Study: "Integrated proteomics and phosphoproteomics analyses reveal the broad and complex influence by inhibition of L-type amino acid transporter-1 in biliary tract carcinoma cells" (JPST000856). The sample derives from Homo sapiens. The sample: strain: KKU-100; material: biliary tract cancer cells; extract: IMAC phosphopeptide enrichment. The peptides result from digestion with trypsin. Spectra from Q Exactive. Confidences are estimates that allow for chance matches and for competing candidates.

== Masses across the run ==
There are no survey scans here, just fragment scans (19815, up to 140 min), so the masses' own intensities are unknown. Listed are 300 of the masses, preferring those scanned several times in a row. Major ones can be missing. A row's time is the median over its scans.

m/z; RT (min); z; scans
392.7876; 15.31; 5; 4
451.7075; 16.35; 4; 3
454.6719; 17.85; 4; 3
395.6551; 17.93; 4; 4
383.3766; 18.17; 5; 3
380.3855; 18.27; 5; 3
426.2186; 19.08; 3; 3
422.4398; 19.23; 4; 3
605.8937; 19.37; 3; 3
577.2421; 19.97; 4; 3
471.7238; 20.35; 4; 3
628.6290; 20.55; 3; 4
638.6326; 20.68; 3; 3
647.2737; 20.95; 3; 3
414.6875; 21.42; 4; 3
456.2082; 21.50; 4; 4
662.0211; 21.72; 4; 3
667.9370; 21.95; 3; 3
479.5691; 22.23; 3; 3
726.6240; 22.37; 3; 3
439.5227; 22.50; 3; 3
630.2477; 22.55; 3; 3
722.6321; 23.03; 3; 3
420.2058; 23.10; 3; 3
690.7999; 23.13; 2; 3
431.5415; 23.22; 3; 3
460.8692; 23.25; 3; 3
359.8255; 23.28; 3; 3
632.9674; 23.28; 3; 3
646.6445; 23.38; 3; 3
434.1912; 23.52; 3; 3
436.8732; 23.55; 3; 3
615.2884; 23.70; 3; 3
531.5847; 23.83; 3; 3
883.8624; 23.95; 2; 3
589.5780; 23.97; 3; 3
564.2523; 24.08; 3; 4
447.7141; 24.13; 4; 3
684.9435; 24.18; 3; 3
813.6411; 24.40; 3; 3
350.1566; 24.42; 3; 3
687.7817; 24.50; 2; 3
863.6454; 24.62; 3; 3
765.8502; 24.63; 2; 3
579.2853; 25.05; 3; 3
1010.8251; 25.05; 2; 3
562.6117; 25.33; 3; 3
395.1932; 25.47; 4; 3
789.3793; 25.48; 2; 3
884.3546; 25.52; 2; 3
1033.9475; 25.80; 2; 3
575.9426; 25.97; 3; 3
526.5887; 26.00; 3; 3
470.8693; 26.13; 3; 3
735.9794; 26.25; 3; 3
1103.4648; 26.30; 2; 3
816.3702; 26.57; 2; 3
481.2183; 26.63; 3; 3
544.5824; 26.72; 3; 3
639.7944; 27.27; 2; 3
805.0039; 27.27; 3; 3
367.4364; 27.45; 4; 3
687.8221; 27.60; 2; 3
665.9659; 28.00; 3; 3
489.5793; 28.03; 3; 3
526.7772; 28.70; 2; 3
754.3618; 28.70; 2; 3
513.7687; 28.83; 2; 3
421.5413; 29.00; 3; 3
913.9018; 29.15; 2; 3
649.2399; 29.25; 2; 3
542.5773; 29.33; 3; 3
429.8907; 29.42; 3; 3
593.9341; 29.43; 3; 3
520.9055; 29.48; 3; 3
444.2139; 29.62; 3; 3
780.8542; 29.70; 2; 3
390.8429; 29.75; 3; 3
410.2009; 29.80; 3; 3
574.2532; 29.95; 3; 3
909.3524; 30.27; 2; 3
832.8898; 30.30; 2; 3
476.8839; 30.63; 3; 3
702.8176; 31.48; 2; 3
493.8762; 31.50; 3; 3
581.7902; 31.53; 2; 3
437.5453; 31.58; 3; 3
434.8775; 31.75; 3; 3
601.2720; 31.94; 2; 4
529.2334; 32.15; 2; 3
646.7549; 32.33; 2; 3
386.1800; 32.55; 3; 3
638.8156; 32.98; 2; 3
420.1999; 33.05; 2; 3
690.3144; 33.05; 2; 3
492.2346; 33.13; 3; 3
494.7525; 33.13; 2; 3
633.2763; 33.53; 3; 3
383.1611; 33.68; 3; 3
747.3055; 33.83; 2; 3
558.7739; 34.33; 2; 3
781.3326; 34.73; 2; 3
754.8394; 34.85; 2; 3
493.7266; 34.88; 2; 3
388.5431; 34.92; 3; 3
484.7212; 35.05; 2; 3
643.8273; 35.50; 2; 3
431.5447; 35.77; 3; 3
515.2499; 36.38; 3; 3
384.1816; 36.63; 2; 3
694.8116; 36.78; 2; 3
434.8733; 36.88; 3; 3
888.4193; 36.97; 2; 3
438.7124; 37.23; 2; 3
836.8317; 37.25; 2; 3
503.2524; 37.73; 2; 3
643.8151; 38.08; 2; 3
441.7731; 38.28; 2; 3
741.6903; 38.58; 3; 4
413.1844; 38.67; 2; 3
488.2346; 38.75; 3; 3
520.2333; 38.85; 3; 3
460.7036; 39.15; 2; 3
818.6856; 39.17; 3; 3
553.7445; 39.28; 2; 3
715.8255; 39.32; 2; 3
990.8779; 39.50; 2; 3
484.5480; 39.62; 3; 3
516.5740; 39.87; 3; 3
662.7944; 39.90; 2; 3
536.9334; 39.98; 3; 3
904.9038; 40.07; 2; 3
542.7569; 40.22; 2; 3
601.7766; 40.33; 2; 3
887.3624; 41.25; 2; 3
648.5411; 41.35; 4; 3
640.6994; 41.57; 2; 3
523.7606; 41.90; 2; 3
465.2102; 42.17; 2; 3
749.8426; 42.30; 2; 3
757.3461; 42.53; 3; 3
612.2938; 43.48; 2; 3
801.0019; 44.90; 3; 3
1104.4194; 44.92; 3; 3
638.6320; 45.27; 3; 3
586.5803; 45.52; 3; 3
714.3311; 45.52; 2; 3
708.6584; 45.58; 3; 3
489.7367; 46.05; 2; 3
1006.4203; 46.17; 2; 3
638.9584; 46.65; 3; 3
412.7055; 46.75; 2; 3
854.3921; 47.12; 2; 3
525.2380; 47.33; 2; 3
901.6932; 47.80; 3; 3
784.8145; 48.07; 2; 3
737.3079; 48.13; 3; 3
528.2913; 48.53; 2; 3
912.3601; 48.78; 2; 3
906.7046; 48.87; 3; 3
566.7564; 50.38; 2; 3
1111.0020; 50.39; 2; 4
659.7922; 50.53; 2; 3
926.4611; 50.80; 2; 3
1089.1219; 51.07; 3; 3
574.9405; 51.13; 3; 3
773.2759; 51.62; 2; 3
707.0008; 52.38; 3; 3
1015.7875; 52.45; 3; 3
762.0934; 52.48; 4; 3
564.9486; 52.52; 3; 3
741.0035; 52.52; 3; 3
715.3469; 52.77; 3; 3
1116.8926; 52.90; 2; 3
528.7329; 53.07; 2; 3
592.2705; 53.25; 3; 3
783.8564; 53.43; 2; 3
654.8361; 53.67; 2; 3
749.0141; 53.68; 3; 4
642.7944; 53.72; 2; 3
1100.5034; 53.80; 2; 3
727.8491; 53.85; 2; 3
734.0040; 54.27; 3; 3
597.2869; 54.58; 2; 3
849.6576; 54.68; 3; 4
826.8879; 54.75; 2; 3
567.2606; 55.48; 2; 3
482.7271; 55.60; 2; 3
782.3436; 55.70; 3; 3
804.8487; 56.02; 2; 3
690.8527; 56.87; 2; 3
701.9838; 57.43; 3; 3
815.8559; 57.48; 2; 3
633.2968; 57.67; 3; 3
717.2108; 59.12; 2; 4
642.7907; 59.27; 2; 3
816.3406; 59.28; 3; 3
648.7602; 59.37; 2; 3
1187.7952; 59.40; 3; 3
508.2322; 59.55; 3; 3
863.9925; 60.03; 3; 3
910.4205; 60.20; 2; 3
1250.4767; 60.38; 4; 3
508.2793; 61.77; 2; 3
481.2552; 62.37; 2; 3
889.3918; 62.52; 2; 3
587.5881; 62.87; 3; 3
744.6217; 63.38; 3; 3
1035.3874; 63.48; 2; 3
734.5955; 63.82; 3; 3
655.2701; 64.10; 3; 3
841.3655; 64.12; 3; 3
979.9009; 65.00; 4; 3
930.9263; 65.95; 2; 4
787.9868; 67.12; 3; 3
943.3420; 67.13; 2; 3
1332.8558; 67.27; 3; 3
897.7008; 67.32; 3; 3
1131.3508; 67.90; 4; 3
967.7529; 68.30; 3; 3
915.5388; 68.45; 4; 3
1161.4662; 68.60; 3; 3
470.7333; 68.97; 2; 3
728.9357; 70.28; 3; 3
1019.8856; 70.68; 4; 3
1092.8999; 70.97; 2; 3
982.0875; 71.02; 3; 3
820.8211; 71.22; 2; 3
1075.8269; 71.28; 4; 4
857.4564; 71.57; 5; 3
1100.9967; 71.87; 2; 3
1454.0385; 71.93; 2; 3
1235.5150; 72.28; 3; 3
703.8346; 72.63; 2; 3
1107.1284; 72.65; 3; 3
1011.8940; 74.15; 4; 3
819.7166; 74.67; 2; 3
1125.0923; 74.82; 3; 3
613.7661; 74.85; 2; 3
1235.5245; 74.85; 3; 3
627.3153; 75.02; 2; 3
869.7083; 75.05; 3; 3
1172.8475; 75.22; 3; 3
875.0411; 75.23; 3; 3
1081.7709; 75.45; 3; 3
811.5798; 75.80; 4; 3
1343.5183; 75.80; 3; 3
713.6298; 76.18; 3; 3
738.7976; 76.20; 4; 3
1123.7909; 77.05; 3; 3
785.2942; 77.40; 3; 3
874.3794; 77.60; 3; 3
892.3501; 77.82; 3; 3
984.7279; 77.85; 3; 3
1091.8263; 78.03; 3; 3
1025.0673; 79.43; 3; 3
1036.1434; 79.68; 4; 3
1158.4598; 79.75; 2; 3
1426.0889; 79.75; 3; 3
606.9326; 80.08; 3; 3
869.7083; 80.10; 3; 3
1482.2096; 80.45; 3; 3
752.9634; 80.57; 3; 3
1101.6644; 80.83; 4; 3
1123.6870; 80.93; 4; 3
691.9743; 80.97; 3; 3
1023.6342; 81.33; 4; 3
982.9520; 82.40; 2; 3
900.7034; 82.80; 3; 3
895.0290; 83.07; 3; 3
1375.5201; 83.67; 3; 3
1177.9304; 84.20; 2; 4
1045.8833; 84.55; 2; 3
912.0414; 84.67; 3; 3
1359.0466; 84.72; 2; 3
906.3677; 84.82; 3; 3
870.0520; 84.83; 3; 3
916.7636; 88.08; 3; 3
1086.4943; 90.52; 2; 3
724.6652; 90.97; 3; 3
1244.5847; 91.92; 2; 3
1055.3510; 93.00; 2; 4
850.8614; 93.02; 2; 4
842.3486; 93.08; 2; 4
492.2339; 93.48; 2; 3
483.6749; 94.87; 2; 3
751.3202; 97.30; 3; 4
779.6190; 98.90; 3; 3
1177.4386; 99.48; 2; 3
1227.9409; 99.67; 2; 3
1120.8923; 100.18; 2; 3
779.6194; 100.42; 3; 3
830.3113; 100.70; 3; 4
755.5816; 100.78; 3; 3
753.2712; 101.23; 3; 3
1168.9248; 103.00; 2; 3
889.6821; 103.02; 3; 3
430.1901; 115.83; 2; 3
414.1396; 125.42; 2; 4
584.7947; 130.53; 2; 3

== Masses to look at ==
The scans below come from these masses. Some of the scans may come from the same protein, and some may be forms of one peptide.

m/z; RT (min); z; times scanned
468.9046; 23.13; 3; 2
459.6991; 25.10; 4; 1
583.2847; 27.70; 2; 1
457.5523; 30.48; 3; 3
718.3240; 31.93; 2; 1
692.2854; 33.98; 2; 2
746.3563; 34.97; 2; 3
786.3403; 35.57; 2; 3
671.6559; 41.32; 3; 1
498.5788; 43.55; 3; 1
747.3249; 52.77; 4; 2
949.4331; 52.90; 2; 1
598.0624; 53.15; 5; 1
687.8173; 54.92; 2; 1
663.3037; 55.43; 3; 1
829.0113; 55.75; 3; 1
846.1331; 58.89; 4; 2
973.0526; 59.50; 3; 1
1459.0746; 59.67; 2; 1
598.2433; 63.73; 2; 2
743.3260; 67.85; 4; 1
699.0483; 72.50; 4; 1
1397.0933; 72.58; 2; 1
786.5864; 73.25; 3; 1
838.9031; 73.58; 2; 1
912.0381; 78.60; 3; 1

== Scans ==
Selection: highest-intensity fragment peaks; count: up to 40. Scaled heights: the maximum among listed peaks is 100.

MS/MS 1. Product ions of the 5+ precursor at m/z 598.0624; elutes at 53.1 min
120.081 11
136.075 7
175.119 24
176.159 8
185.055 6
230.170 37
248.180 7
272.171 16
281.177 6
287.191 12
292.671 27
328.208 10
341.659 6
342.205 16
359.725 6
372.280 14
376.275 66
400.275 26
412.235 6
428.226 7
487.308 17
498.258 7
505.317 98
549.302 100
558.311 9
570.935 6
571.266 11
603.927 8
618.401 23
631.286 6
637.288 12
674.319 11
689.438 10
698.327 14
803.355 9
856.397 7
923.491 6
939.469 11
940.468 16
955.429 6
Ion assignments: {"y1 +K(tmt)": 376.275, "y2 +E": 505.317, "y3 +I": 618.401, "y4 +A": 689.438, "b3²⁺ +(tmt)-RES(ph)": 341.659, "y2-H2O": 487.308, "b3-H3PO4²⁺": 292.671, "b4-H3PO4²⁺": 342.205, "cleaved tag": 230.170}
Assignment: (tmt)-RES(ph)VAS(ph)GDDRAEEDM(ox)DEAIEK(tmt) 90%
Protein: Microtubule-associated protein 1B (MAP1B, P46821)

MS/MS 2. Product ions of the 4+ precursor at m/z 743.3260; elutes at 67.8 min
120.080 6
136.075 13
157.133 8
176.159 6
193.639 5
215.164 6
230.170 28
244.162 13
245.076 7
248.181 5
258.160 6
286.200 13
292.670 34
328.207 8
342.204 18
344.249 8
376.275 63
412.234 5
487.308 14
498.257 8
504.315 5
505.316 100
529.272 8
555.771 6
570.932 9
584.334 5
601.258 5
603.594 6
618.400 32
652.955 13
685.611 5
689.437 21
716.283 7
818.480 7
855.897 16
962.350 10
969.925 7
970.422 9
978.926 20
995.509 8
Relative to scan 1, the neutral mass is about 16.00 Da lighter. Recurring here: that scan's y1, y2, y3 and y4.
Ion assignments: {"y1 +K(tmt)": 376.275, "y2 +E": 505.316, "y3 +I": 618.400, "y4 +A": 689.437, "y5 +E": 818.480, "b1²⁺ +(tmt)-R": 193.639, "b2²⁺ +E": 258.160, "y2-H2O": 487.308, "b3-H3PO4": 584.334, "b3-H3PO4²⁺": 292.670, "b4-H3PO4²⁺": 342.204, "ED internal": 245.076, "cleaved tag": 230.170}
Assignment: (tmt)-RES(ph)VAS(ph)GDDRAEEDMDEAIEK(tmt) 99%
Protein: Microtubule-associated protein 1B (MAP1B, P46821)

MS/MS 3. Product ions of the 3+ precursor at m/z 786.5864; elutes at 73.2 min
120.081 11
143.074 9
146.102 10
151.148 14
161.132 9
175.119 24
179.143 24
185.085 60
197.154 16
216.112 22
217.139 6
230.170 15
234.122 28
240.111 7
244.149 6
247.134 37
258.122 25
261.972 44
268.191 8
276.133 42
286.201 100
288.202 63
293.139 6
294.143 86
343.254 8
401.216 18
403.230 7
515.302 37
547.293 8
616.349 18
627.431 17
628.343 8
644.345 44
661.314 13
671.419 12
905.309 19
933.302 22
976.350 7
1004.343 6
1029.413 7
Ion assignments: nothing assigned
Assignment: unidentified

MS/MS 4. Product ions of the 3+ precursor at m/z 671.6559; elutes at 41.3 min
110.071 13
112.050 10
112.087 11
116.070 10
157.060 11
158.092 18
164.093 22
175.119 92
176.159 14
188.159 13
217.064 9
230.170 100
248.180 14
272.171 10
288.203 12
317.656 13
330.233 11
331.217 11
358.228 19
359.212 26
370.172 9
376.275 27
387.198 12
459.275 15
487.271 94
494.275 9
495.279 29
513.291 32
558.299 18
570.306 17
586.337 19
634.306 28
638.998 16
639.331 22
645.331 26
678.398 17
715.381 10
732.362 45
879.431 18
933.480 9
Ion assignments: {"y1 +R": 175.119, "y3 +PD": 387.198, "b1 +(tmt)-Q": 358.228, "b2 +E": 487.271, "b3 +V": 586.337, "b4 +E": 715.381, "y1-NH3": 158.092, "y3-NH3": 370.172, "a1": 330.233, "a2": 459.275, "p-H3PO4³⁺": 638.998, "Imm-R-NH3": 112.087, "cleaved tag": 230.170, "p-H3PO4³⁺ iso1": 639.331}
Assignment: (tmt)-QEVES(ph)EEEK(tmt)PDR 99%
Protein: Cysteine-rich protein 2-binding protein (KAT14, Q9H8E8)

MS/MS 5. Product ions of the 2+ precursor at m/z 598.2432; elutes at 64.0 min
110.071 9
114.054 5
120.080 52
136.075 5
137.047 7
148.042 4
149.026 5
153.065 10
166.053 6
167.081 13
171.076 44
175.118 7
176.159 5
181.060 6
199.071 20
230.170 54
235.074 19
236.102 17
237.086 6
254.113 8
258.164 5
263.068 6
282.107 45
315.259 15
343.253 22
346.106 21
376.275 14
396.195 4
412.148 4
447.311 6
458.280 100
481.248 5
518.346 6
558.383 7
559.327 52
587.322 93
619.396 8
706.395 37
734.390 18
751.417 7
Ion assignments: {"y1 +M(ox)": 166.053, "b1 +(tmt)-I": 343.253, "b2 +D": 458.280, "b3 +E": 587.322, "b4 +F": 734.390, "y1-H2O": 148.042, "y2-H3PO4": 235.074, "a1": 315.259, "a3": 559.327, "a4": 706.395, "Imm-F": 120.080, "cleaved tag": 230.170}
Assignment: (tmt)-IDEFES(ph)M(ox) 99%
Protein: Moesin (MSN, P26038) (or a close relative)

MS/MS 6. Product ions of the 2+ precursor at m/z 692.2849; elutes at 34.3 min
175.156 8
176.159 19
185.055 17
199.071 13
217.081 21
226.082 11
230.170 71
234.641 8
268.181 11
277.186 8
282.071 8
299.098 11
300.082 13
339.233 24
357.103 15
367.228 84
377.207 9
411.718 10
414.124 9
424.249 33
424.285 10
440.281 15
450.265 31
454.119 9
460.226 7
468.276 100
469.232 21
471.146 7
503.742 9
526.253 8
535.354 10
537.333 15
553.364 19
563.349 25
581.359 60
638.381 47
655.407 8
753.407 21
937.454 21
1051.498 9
Ion assignments: {"b1 +(tmt)-H": 367.228, "b2 +T": 468.276, "b3 +L": 581.359, "b4 +G": 638.381, "b5 +D": 753.407, "b5²⁺": 377.207, "y2-H2O": 217.081, "b2-H2O": 450.265, "b3-H2O": 563.349, "b6-H3PO4²⁺": 411.718, "b7-H3PO4": 937.454, "b7-H3PO4²⁺": 469.232, "b8-H3PO4": 1051.498, "b8-H3PO4²⁺": 526.253, "a1": 339.233, "a2": 440.281, "a3": 553.364, "cleaved tag": 230.170}
Assignment: (tmt)-HTLGDS(ph)DNES 99%
Protein: Ferritin heavy chain (FTH1, P02794)

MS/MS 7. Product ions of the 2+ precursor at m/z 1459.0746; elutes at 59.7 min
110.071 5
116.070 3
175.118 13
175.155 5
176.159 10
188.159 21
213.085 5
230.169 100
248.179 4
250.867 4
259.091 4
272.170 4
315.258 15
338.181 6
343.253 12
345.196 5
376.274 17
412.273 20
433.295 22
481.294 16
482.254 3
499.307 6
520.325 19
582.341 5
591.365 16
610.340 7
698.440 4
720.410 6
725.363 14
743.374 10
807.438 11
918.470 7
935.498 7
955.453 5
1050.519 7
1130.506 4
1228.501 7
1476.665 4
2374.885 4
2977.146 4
Ion assignments: {"y1 +K(tmt)": 376.274, "y2 +G": 433.295, "y3 +S": 520.325, "y4 +A": 591.365, "y5 +E": 720.410, "y6 +S": 807.438, "y7 +Q": 935.498, "y8 +D": 1050.519, "b1 +(tmt)-L": 343.253, "y7-NH3": 918.470, "y12-H2O": 1476.665, "b2-H3PO4": 412.273, "a1": 315.258, "a2": 482.254, "cleaved tag": 230.169}
Assignment: (tmt)-LS(ph)S(ph)EDEEEDEAEDDQSEASGK(tmt) 90% or (tmt)-LS(ph)SEDEEEDEAEDDQS(ph)EASGK(tmt) 5%
Localization is not certain.
Protein: Neuroguidin (NGDN, Q8NEJ9)

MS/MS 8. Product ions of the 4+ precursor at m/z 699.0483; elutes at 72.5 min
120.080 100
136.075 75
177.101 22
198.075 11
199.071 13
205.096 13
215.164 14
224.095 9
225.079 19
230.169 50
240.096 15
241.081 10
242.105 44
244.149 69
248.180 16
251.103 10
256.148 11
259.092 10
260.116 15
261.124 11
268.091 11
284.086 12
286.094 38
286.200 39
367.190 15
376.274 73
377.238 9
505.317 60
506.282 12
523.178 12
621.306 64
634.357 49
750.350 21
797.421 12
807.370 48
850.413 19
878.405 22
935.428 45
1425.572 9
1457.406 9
Ion assignments: {"y1 +K(tmt)": 376.274, "y2 +E": 505.317, "y3 +E": 634.357, "y4 +Y": 797.421, "b1 +(tmt)-F": 377.238, "b2 +E": 506.282, "b3 +D": 621.306, "b4 +E": 750.350, "b5 +G": 807.370, "b6 +A": 878.405, "b7 +G": 935.428, "a6": 850.413, "GF-CO internal": 177.101, "GF internal": 205.096, "EE-H2O internal": 241.081, "EE internal": 259.092, "Imm-F": 120.080, "Imm-Y": 136.075, "cleaved tag": 230.169}
Assignment: (tmt)-FEDEGAGFEESSET(ph)GDYEEK(tmt) 35% or (tmt)-FEDEGAGFEES(ph)SETGDYEEK(tmt) 30% or (tmt)-FEDEGAGFEESS(ph)ETGDYEEK(tmt) 30%
Localization is not certain.
Protein: Microtubule-associated protein 1B (MAP1B, P46821)

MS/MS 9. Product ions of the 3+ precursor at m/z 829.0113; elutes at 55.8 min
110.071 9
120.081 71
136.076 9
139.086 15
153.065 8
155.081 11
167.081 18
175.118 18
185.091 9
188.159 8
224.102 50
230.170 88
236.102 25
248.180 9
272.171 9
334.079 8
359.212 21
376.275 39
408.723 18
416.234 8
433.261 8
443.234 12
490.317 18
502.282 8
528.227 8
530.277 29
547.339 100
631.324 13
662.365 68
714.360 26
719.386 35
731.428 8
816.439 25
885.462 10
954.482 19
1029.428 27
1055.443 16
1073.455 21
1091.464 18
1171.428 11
Ion assignments: {"y1 +K(tmt)": 376.275, "y2 +N": 490.317, "y3 +G": 547.339, "y4 +N(deam)": 662.365, "y5 +G": 719.386, "y6 +P": 816.439, "y6²⁺": 408.723, "b1 +(tmt)-E": 359.212, "b2 +G": 416.234, "b3 +N": 530.277, "b4 +T": 631.324, "b8": 1091.464, "y7-H3PO4": 885.462, "y7-H3PO4²⁺": 443.234, "b5-H2O": 714.360, "b8-H2O": 1073.455, "a3": 502.282, "PG internal": 155.081, "Imm-F": 120.081, "cleaved tag": 230.170}
Assignment: (tmt)-EGNTTEDDFPS(ph)S(ph)PGN(deam)GNK(tmt) 90%
Protein: Pre-mRNA-splicing regulator WTAP (WTAP, Q15007)

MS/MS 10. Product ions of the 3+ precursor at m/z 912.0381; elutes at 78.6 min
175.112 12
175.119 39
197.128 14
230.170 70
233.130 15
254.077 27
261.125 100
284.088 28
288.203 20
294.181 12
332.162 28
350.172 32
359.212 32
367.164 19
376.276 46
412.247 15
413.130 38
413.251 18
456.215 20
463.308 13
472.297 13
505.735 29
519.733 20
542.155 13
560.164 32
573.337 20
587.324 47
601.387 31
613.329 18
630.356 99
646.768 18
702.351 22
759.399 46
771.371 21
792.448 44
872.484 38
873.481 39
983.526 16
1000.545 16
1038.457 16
Ion assignments: {"y1 +R": 175.119, "y2 +L": 288.203, "y5 +PST": 573.337, "y6 +G": 630.356, "y7 +E": 759.399, "y8 +L": 872.484, "y9 +Q": 1000.545, "b1 +(tmt)-E": 359.212, "b2 +L": 472.297, "b3 +D": 587.324, "b4 +D": 702.351, "y6-NH3": 613.329, "b5-H3PO4": 771.371, "cleaved tag": 230.170, "y8 iso1": 873.481}
Assignment: (tmt)-ELDDS(ph)SS(ph)ESS(ph)DLQLEGPSTLR 15% or (tmt)-ELDDS(ph)S(ph)SESS(ph)DLQLEGPSTLR 15% or (tmt)-ELDDS(ph)SS(ph)ES(ph)SDLQLEGPSTLR 10% or (tmt)-ELDDS(ph)SSES(ph)S(ph)DLQLEGPSTLR 10%
Localization is not certain.
Protein: Protein PML (PML, P29590), if the peptide is right

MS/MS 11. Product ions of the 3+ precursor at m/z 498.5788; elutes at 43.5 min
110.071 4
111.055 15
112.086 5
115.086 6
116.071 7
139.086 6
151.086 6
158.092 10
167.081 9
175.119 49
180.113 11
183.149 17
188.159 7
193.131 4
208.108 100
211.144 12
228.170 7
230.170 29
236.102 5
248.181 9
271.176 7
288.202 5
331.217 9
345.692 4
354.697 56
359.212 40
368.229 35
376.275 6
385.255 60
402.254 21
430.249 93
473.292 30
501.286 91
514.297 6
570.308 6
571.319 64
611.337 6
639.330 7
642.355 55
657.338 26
Ion assignments: {"y1 +R": 175.119, "y2 +L": 288.202, "y3 +P": 385.255, "y3²⁺": 193.131, "y4 +E": 514.297, "y5 +G": 571.319, "y6 +A": 642.355, "b1 +(tmt)-E": 359.212, "b2 +A": 430.249, "b3 +A": 501.286, "y1-NH3": 158.092, "y2-NH3": 271.176, "y3-NH3": 368.229, "b4-H2O": 570.308, "b5-H3PO4": 657.338, "a1": 331.217, "a2": 402.254, "a3": 473.292, "PL-CO internal": 183.149, "PL internal": 211.144, "Imm-R-NH3": 112.086, "cleaved tag": 230.170}
Assignment: (tmt)-EAASS(ph)PAGEPLR 75% or (tmt)-EAAS(ph)SPAGEPLR 25%
Localization is not certain.
Protein: NAD-dependent protein deacetylase sirtuin-1 (SIRT1, Q96EB6)

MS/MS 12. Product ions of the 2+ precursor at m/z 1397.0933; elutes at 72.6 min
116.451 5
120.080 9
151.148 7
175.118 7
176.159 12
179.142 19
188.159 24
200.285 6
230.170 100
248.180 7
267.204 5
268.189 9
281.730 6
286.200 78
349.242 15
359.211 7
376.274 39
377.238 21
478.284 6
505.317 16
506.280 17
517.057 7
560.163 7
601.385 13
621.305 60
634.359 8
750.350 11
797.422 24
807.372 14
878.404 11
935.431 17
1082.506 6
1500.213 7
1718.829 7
Ion assignments: {"y1 +K(tmt)": 376.274, "y2 +E": 505.317, "y3 +E": 634.359, "y4 +Y": 797.422, "b1 +(tmt)-F": 377.238, "b2 +E": 506.280, "b3 +D": 621.305, "b4 +E": 750.350, "b5 +G": 807.372, "b6 +A": 878.404, "b7 +G": 935.431, "b8 +F": 1082.506, "a1": 349.242, "a2": 478.284, "Imm-F": 120.080, "cleaved tag": 230.170}
Assignment: (tmt)-FEDEGAGFEESSET(ph)GDYEEK(tmt) 35% or (tmt)-FEDEGAGFEESS(ph)ETGDYEEK(tmt) 35% or (tmt)-FEDEGAGFEES(ph)SETGDYEEK(tmt) 30%
Localization is not certain.
Protein: Microtubule-associated protein 1B (MAP1B, P46821)

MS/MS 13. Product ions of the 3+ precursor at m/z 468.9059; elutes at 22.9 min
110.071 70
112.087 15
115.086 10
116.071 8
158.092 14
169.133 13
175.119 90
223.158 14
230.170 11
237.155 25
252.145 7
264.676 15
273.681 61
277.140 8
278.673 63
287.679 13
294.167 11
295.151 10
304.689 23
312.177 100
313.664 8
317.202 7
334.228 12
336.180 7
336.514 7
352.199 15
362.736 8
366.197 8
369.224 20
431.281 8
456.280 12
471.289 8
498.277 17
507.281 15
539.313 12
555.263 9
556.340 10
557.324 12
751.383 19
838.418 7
Ion assignments: {"y1 +R": 175.119, "y2 +H": 312.177, "y4 +QD": 555.263, "b1 +(tmt)-S": 317.202, "b2²⁺ +R": 237.155, "y1-NH3": 158.092, "y2-H2O": 294.167, "y2-NH3": 295.151, "b2-NH3": 456.280, "b3-H3PO4": 556.340, "b3-H3PO4²⁺": 278.673, "b7-H3PO4²⁺": 498.277, "Imm-H": 110.071, "Imm-R-NH3": 112.087, "cleaved tag": 230.170}
Assignment: (tmt)-SRT(ph)PVQDHR 90%
Protein: Microtubule-associated protein 1B (MAP1B, P46821)

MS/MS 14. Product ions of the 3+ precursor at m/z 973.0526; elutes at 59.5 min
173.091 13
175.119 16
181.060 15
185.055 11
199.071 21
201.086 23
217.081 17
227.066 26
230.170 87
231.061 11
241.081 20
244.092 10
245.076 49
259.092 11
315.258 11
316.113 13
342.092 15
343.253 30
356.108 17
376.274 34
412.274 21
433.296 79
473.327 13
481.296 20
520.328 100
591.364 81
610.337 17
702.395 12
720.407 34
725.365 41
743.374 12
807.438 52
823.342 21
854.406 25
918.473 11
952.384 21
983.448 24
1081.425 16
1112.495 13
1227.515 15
The same neutral mass as scan 7, in a different charge state and at about the same time. Shared peaks include that scan's b1, y1, y2, y3, y4, y5 and y6.
Ion assignments: {"y1 +K(tmt)": 376.274, "y2 +G": 433.296, "y3 +S": 520.328, "y4 +A": 591.364, "y5 +E": 720.407, "y6 +S": 807.438, "b1 +(tmt)-L": 343.253, "y5-H2O": 702.395, "y7-NH3": 918.473, "b2-H3PO4": 412.274, "b5-H3PO4": 823.342, "b6-H3PO4": 952.384, "b7-H3PO4": 1081.425, "a1": 315.258, "EA-CO internal": 173.091, "SE-H2O internal": 199.071, "EA internal": 201.086, "SE internal": 217.081, "ED-H2O internal": 227.066, "DD internal": 231.061, "EE-H2O internal": 241.081, "DQ internal": 244.092, "ED internal": 245.076, "EE internal": 259.092, "DEA internal": 316.113, "cleaved tag": 230.170}
Assignment: (tmt)-LS(ph)S(ph)EDEEEDEAEDDQSEASGK(tmt) 99%
Protein: Neuroguidin (NGDN, Q8NEJ9)

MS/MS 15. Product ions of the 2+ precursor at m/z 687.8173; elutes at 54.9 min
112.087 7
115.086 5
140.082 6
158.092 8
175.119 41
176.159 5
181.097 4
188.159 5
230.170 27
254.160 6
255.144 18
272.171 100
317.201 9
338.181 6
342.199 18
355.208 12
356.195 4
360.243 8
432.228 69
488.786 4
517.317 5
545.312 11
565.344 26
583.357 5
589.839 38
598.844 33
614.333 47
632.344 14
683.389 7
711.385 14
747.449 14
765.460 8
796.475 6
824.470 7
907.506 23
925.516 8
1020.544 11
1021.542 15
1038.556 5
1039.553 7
Ion assignments: {"y1 +R": 175.119, "y2 +P": 272.171, "b1 +(tmt)-S": 317.201, "b2 +D": 432.228, "b3 +I": 545.312, "y1-NH3": 158.092, "y2-H2O": 254.160, "y2-NH3": 255.144, "y3-H3PO4": 355.208, "y5-H3PO4": 565.344, "b4-H3PO4": 614.333, "b5-H3PO4": 711.385, "b6-H3PO4": 824.470, "a3": 517.317, "Imm-R-NH3": 112.087, "cleaved tag": 230.170}
Assignment: (tmt)-SDIS(ph)PLT(ph)PR 99%
Protein: Microtubule-associated protein 1B (MAP1B, P46821)

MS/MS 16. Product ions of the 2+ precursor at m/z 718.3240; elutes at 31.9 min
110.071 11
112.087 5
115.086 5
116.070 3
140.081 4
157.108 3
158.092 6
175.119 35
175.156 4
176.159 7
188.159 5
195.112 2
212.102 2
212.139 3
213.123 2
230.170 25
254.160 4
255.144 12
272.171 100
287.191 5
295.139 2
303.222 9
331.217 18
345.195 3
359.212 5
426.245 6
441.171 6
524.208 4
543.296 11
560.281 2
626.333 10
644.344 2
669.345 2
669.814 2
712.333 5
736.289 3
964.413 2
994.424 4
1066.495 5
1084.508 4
Ion assignments: {"y1 +R": 175.119, "y2 +P": 272.171, "y6": 712.333, "b1 +(tmt)-T": 331.217, "b3 +PD": 543.296, "y1-H2O": 157.108, "y1-NH3": 158.092, "y2-H2O": 254.160, "y2-NH3": 255.144, "b4-H3PO4": 626.333, "b8-H3PO4": 1066.495, "a1": 303.222, "PN internal": 212.102, "PNND internal": 441.171, "Imm-R-NH3": 112.087, "cleaved tag": 230.170}
Assignment: (tmt)-TPDT(ph)PNNDPR 80%
Protein: Serine/threonine-protein kinase N2 (PKN2, Q16513), if the peptide is right

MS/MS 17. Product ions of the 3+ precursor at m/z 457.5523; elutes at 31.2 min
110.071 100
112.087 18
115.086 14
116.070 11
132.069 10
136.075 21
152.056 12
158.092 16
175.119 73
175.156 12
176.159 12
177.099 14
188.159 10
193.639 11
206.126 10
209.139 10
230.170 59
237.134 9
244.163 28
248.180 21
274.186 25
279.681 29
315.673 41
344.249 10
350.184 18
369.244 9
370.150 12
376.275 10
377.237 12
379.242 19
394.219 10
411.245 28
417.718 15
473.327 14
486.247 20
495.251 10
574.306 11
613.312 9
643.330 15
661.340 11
Ion assignments: {"y1 +R": 175.119, "y2 +V": 274.186, "y3 +H": 411.245, "y3²⁺": 206.126, "y4 +Y": 574.306, "b1²⁺ +(tmt)-R": 193.639, "b3²⁺ +ED": 315.673, "y1-NH3": 158.092, "y3-NH3": 394.219, "y5-H3PO4": 643.330, "b3-NH3": 613.312, "b4-H3PO4²⁺": 350.184, "HV-CO internal": 209.139, "HV internal": 237.134, "Imm-H": 110.071, "Imm-R-NH3": 112.087, "Imm-Y": 136.075, "cleaved tag": 230.170}
Assignment: (tmt)-REDS(ph)YHVR 99%
Protein: Dual specificity protein kinase CLK2 (CLK2, P49760)

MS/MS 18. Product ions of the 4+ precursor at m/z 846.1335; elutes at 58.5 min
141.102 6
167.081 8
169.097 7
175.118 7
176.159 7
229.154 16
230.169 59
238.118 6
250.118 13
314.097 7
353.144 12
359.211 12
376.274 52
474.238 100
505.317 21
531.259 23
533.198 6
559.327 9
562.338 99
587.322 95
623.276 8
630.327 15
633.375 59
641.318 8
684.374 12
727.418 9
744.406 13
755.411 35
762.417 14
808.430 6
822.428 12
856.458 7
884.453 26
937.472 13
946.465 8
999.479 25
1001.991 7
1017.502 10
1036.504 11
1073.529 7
Ion assignments: {"y1 +K(tmt)": 376.274, "y2 +E": 505.317, "y3 +G": 562.338, "y4 +A": 633.375, "y5 +E": 762.417, "b1 +(tmt)-E": 359.211, "b2 +D": 474.238, "b3 +L": 587.322, "b4 +P": 684.374, "b5 +A": 755.411, "b6 +E": 884.453, "b7 +N(deam)": 999.479, "b11²⁺": 822.428, "y5-H2O": 744.406, "y7-H2O": 946.465, "y8-H2O": 1017.502, "a3": 559.327, "a5": 727.418, "a6": 856.458, "PA-CO internal": 141.102, "PA internal": 169.097, "cleaved tag": 230.169}
Assignment: (tmt)-EDLPAEN(deam)GETK(tmt)T(ph)EES(ph)PASDEAGEK(tmt) 80% or (tmt)-EDLPAENGETK(tmt)TEES(ph)PAS(ph)DEAGEK(tmt) isolated at M+1 5%
Protein: Non-histone chromosomal protein HMG-14 (HMGN1, P05114)

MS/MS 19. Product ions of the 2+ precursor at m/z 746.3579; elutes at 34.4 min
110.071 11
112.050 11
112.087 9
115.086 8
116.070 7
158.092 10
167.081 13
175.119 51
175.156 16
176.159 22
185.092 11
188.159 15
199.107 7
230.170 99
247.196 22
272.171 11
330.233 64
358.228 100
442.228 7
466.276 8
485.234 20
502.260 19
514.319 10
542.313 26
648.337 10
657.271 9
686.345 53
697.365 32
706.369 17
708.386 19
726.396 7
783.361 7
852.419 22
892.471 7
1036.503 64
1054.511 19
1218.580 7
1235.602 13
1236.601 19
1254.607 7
Ion assignments: {"y1 +R": 175.119, "y4 +PTE": 502.260, "y6 +PS": 686.345, "b1 +(tmt)-Q": 358.228, "b3 +PS": 542.313, "y1-NH3": 158.092, "y4-NH3": 485.234, "y8-H3PO4": 852.419, "y10-H3PO4": 1036.503, "b5-H3PO4": 708.386, "b7-H3PO4": 892.471, "a1": 330.233, "a3": 514.319, "p-H3PO4²⁺": 697.365, "PS-H2O internal": 167.081, "PS internal": 185.092, "PT internal": 199.107, "Imm-R-NH3": 112.087, "cleaved tag": 230.170}
Assignment: (tmt)-QPSPS(ph)PSPTER 90% or (tmt)-QPSPSPS(ph)PTER 10%
Localization is not certain.
Protein: Protein PML (PML, P29590)

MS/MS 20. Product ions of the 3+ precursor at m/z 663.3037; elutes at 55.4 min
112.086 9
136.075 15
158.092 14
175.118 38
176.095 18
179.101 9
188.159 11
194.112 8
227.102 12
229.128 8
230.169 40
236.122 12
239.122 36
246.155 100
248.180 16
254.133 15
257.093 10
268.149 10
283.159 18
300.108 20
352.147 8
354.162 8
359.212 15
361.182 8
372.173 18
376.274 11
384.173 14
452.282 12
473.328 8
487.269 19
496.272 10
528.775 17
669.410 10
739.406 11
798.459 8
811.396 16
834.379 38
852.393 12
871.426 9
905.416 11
Ion assignments: {"y1 +R": 175.118, "y2 +A": 246.155, "y3 +D": 361.182, "y9²⁺": 528.775, "b1 +(tmt)-E": 359.212, "b2 +Q": 487.269, "y1-NH3": 158.092, "y2-NH3": 229.128, "y7-NH3": 871.426, "b5-H3PO4": 834.379, "b6-H3PO4": 905.416, "PE internal": 227.102, "EEI internal": 372.173, "Imm-R-NH3": 112.086, "Imm-Y": 136.075, "cleaved tag": 230.169}
Assignment: (tmt)-EQYS(ph)DAPEEIRDAR 99%
Protein: Neuroguidin (NGDN, Q8NEJ9)

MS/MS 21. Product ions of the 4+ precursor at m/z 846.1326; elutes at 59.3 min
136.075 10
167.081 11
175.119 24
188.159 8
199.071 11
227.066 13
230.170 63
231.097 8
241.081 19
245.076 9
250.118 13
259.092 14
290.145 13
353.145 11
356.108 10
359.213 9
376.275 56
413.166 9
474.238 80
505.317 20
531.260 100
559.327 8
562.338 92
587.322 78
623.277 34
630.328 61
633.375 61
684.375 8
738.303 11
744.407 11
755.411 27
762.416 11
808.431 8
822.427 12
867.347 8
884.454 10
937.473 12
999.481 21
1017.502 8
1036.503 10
Ion assignments: {"y1 +K(tmt)": 376.275, "y2 +E": 505.317, "y3 +G": 562.338, "y4 +A": 633.375, "y5 +E": 762.416, "b1 +(tmt)-E": 359.213, "b2 +D": 474.238, "b3 +L": 587.322, "b4 +P": 684.375, "b5 +A": 755.411, "b6 +E": 884.454, "b7 +N(deam)": 999.481, "y5-H2O": 744.407, "y8-H2O": 1017.502, "a3": 559.327, "EN(deam)-H2O internal": 227.066, "EE-CO internal": 231.097, "EE-H2O internal": 241.081, "EN(deam) internal": 245.076, "EE internal": 259.092, "PAEN(deam) internal": 413.166, "cleaved tag": 230.170}
Assignment: (tmt)-EDLPAEN(deam)GET(ph)K(tmt)T(ph)EESPASDEAGEK(tmt) 60% or (tmt)-EDLPAENGETK(tmt)TEES(ph)PAS(ph)DEAGEK(tmt) isolated at M+1 20%
Protein: Non-histone chromosomal protein HMG-14 (HMGN1, P05114), if the peptide is right

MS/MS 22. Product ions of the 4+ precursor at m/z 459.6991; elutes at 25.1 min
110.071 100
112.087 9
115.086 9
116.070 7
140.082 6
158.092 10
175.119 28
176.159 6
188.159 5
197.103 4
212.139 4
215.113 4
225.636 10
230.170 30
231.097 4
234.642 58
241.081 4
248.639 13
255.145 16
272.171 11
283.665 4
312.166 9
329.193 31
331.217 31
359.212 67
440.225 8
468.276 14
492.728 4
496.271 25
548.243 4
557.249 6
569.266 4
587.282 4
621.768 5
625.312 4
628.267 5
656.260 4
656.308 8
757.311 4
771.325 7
Ion assignments: {"y1 +R": 175.119, "y2 +P": 272.171, "y3 +G": 329.193, "y5 +EE": 587.282, "b1 +(tmt)-E": 359.212, "b2 +H": 496.271, "b2²⁺": 248.639, "b3 +E": 625.312, "y1-NH3": 158.092, "y2-NH3": 255.145, "y3-NH3": 312.166, "y4-H2O": 440.225, "y5-H2O": 569.266, "y7-H3PO4": 771.325, "y9-H3PO4²⁺": 492.728, "y10-H3PO4²⁺": 557.249, "y11-H3PO4²⁺": 621.768, "a1": 331.217, "a2": 468.276, "Imm-H": 110.071, "Imm-R-NH3": 112.087, "cleaved tag": 230.170}
Assignment: (tmt)-EHEEGRDS(ph)EEGPR 99%
Protein: Hepatoma-derived growth factor-related protein 2 (HDGFL2, Q7Z4V5)

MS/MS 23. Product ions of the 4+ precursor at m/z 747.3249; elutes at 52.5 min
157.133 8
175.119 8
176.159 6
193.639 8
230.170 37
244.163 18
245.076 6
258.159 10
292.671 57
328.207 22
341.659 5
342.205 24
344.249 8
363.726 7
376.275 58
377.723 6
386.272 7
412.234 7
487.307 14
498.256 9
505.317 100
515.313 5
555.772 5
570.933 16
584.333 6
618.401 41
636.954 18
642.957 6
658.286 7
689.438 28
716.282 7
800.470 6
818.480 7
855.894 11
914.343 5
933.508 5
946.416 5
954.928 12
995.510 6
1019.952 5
The same neutral mass as scan 1, in a different charge state. Recurring here: scan 1's b3²⁺, y1, y2, y3 and y4.
Ion assignments: {"y1 +K(tmt)": 376.275, "y2 +E": 505.317, "y3 +I": 618.401, "y4 +A": 689.438, "y5 +E": 818.480, "y6 +D": 933.508, "b1 +(tmt)-R": 386.272, "b1²⁺": 193.639, "b2 +E": 515.313, "b2²⁺": 258.159, "b3²⁺ +S(ph)": 341.659, "y2-H2O": 487.307, "y5-H2O": 800.470, "b3-H3PO4": 584.333, "b3-H3PO4²⁺": 292.671, "b4-H3PO4²⁺": 342.205, "b5-H3PO4²⁺": 377.723, "ED internal": 245.076, "cleaved tag": 230.170}
Assignment: (tmt)-RES(ph)VAS(ph)GDDRAEEDM(ox)DEAIEK(tmt) 99%
Protein: Microtubule-associated protein 1B (MAP1B, P46821)

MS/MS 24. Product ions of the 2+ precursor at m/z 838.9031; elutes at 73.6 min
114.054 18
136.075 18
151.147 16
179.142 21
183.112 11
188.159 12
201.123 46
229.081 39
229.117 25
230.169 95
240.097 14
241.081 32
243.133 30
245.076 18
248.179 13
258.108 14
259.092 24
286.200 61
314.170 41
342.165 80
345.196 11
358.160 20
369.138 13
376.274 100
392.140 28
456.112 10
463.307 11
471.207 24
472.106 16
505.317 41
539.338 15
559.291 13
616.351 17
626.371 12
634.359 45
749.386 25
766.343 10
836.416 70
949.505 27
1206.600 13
Ion assignments: {"y1 +K(tmt)": 376.274, "y2 +E": 505.317, "y3 +E": 634.359, "y4 +D": 749.386, "y5 +S": 836.416, "y6 +L": 949.505, "y8 +EQ": 1206.600, "b1 +(ac)-A": 114.054, "b2 +D": 229.081, "b3 +L": 342.165, "b4 +E": 471.207, "y3-H2O": 616.351, "a3": 314.170, "LS-H2O internal": 183.112, "LS internal": 201.123, "DL internal": 229.117, "EQ-H2O internal": 240.097, "EE-H2O internal": 241.081, "LE internal": 243.133, "DE internal": 245.076, "EQ internal": 258.108, "EE internal": 259.092, "DLE internal": 358.160, "cleaved tag": 230.169}
Assignment: (ac)-ADLEEQLSDEEK(tmt) 99%
Protein: F-actin-capping protein subunit alpha-2 (CAPZA2, P47755)

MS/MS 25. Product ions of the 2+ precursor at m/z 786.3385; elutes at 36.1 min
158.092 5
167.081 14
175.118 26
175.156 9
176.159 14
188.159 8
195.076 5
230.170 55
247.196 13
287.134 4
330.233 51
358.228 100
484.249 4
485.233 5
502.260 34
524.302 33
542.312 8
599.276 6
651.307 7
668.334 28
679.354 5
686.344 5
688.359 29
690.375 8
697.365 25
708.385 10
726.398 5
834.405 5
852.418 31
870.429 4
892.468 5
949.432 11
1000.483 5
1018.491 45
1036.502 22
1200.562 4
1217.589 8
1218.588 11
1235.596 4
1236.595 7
Compared with scan 19, this peptide measures about 79.96 Da heavier. Shared peaks include that scan's b1, y1 and y4.
Ion assignments: {"y1 +R": 175.118, "y4 +PTE": 502.260, "b1 +(tmt)-Q": 358.228, "y1-NH3": 158.092, "y2-NH3": 287.134, "y4-H2O": 484.249, "y4-NH3": 485.233, "y6-H3PO4": 668.334, "y8-H3PO4": 852.418, "b3-H3PO4": 524.302, "b5-H3PO4": 708.385, "a1": 330.233, "cleaved tag": 230.170}
Assignment: (tmt)-QPS(ph)PSPS(ph)PTER 65% or (tmt)-QPSPS(ph)PS(ph)PTER 15% or (tmt)-QPS(ph)PS(ph)PSPTER 15%
Localization is not certain.
Protein: Protein PML (PML, P29590)

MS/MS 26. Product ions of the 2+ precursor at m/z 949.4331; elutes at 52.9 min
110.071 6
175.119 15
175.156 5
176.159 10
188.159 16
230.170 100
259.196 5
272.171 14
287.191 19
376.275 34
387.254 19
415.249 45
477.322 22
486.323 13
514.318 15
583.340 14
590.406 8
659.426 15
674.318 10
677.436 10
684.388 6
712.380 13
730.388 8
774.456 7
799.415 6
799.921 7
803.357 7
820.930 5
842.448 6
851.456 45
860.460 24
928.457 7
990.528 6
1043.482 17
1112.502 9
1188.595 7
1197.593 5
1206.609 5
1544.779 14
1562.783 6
Ion assignments: {"y1 +K(tmt)": 376.275, "y2 +T": 477.322, "y3 +I": 590.406, "b1 +(tmt)-G": 287.191, "b2 +Q": 415.249, "b3 +V": 514.318, "y4-H3PO4": 659.426, "y5-H3PO4": 774.456, "y7-H3PO4": 990.528, "b4-H3PO4": 583.340, "b5-H3PO4": 712.380, "b6-H3PO4": 799.415, "b7-H3PO4": 928.457, "b8-H3PO4": 1043.482, "a1": 259.196, "a2": 387.254, "a3": 486.323, "cleaved tag": 230.170}
Assignment: (tmt)-GQVS(ph)ESEDS(ph)ITK(tmt) 80% or (tmt)-GQVSES(ph)EDS(ph)ITK(tmt) 20%
Localization is not certain.
Protein: Chromosome-associated kinesin KIF4A (KIF4A, O95239)

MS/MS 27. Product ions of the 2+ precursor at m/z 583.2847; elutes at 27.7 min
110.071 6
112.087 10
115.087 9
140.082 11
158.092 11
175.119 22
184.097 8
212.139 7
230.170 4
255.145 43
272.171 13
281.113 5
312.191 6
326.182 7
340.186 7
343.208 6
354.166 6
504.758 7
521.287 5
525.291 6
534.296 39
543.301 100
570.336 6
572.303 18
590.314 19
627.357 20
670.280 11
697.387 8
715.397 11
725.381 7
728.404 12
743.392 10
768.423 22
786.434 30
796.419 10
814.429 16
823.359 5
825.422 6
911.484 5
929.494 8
Ion assignments: {"y1 +R": 175.119, "y2 +P": 272.171, "y3 +A": 343.208, "b5": 823.359, "y1-NH3": 158.092, "y2-NH3": 255.145, "y3-NH3": 326.182, "b5-H3PO4": 725.381, "b6-H3PO4": 796.419, "p-H3PO4²⁺": 534.296, "Imm-R-NH3": 112.087, "cleaved tag": 230.170}
Assignment: (tmt)-T(ph)M(ox)PAPAPR 90%
Protein: Regulator of telomere elongation helicase 1 (RTEL1, Q9NZ71)

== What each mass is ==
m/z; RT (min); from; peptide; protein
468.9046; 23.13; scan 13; (tmt)-SRT(ph)PVQDHR; MAP1B
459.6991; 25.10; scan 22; (tmt)-EHEEGRDS(ph)EEGPR; HDGFL2
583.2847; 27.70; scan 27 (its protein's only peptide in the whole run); (tmt)-T(ph)M(ox)PAPAPR; RTEL1 (rests on one peptide)
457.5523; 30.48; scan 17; (tmt)-REDS(ph)YHVR; CLK2
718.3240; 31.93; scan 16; (tmt)-TPDT(ph)PNNDPR (uncertain); PKN2, if the peptide is right
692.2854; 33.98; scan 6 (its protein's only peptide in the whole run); (tmt)-HTLGDS(ph)DNES; FTH1 (rests on one peptide)
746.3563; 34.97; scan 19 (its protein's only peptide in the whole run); (tmt)-QPSPS(ph)PSPTER (site uncertain); PML (rests on one peptide)
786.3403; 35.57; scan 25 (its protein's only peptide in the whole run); (tmt)-QPS(ph)PSPS(ph)PTER (site uncertain); PML (rests on one peptide)
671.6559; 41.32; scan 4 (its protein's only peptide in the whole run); (tmt)-QEVES(ph)EEEK(tmt)PDR; KAT14 (rests on one peptide)
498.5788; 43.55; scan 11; (tmt)-EAASS(ph)PAGEPLR (site uncertain); SIRT1
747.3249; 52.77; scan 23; (tmt)-RES(ph)VAS(ph)GDDRAEEDM(ox)DEAIEK(tmt); MAP1B
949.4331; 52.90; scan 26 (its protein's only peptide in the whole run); (tmt)-GQVS(ph)ESEDS(ph)ITK(tmt) (site uncertain); KIF4A (rests on one peptide)
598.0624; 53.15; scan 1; (tmt)-RES(ph)VAS(ph)GDDRAEEDM(ox)DEAIEK(tmt); MAP1B
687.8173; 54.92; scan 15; (tmt)-SDIS(ph)PLT(ph)PR; MAP1B
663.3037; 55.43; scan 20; (tmt)-EQYS(ph)DAPEEIRDAR; NGDN
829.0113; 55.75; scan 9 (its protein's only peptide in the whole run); (tmt)-EGNTTEDDFPS(ph)S(ph)PGN(deam)GNK(tmt); WTAP (rests on one peptide)
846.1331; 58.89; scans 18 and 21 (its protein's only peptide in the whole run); (tmt)-EDLPAEN(deam)GETK(tmt)T(ph)EES(ph)PASDEAGEK(tmt) (modification uncertain); HMGN1 (rests on one peptide)
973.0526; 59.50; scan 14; (tmt)-LS(ph)S(ph)EDEEEDEAEDDQSEASGK(tmt); NGDN
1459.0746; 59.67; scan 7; (tmt)-LS(ph)S(ph)EDEEEDEAEDDQSEASGK(tmt) (site uncertain); NGDN
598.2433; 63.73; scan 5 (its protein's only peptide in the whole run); (tmt)-IDEFES(ph)M(ox); MSN (or a close relative) (rests on one peptide)
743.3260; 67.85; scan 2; (tmt)-RES(ph)VAS(ph)GDDRAEEDMDEAIEK(tmt); MAP1B
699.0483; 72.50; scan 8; (tmt)-FEDEGAGFEESSET(ph)GDYEEK(tmt) (site uncertain); MAP1B
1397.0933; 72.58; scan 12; (tmt)-FEDEGAGFEESSET(ph)GDYEEK(tmt) (site uncertain); MAP1B
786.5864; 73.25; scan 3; unlabelled; -
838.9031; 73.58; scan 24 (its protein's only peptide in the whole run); (ac)-ADLEEQLSDEEK(tmt); CAPZA2 (rests on one peptide)
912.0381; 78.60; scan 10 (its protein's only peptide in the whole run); (tmt)-ELDDS(ph)SS(ph)ESS(ph)DLQLEGPSTLR (only a guess); PML, if the peptide is right (rests on one peptide)

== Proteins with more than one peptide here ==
- Scans 1, 2, 8, 12, 13, 15 and 23: 4 peptides of Microtubule-associated protein 1B (MAP1B, P46821). These scans cover residues 926-945, 990-1010, 1631-1639 and 1782-1790 of its 2468 residues.
- Scans 7, 14 and 20: 2 peptides of Neuroguidin (NGDN, Q8NEJ9). These scans cover residues 141-161 and 211-224 of its 315 residues.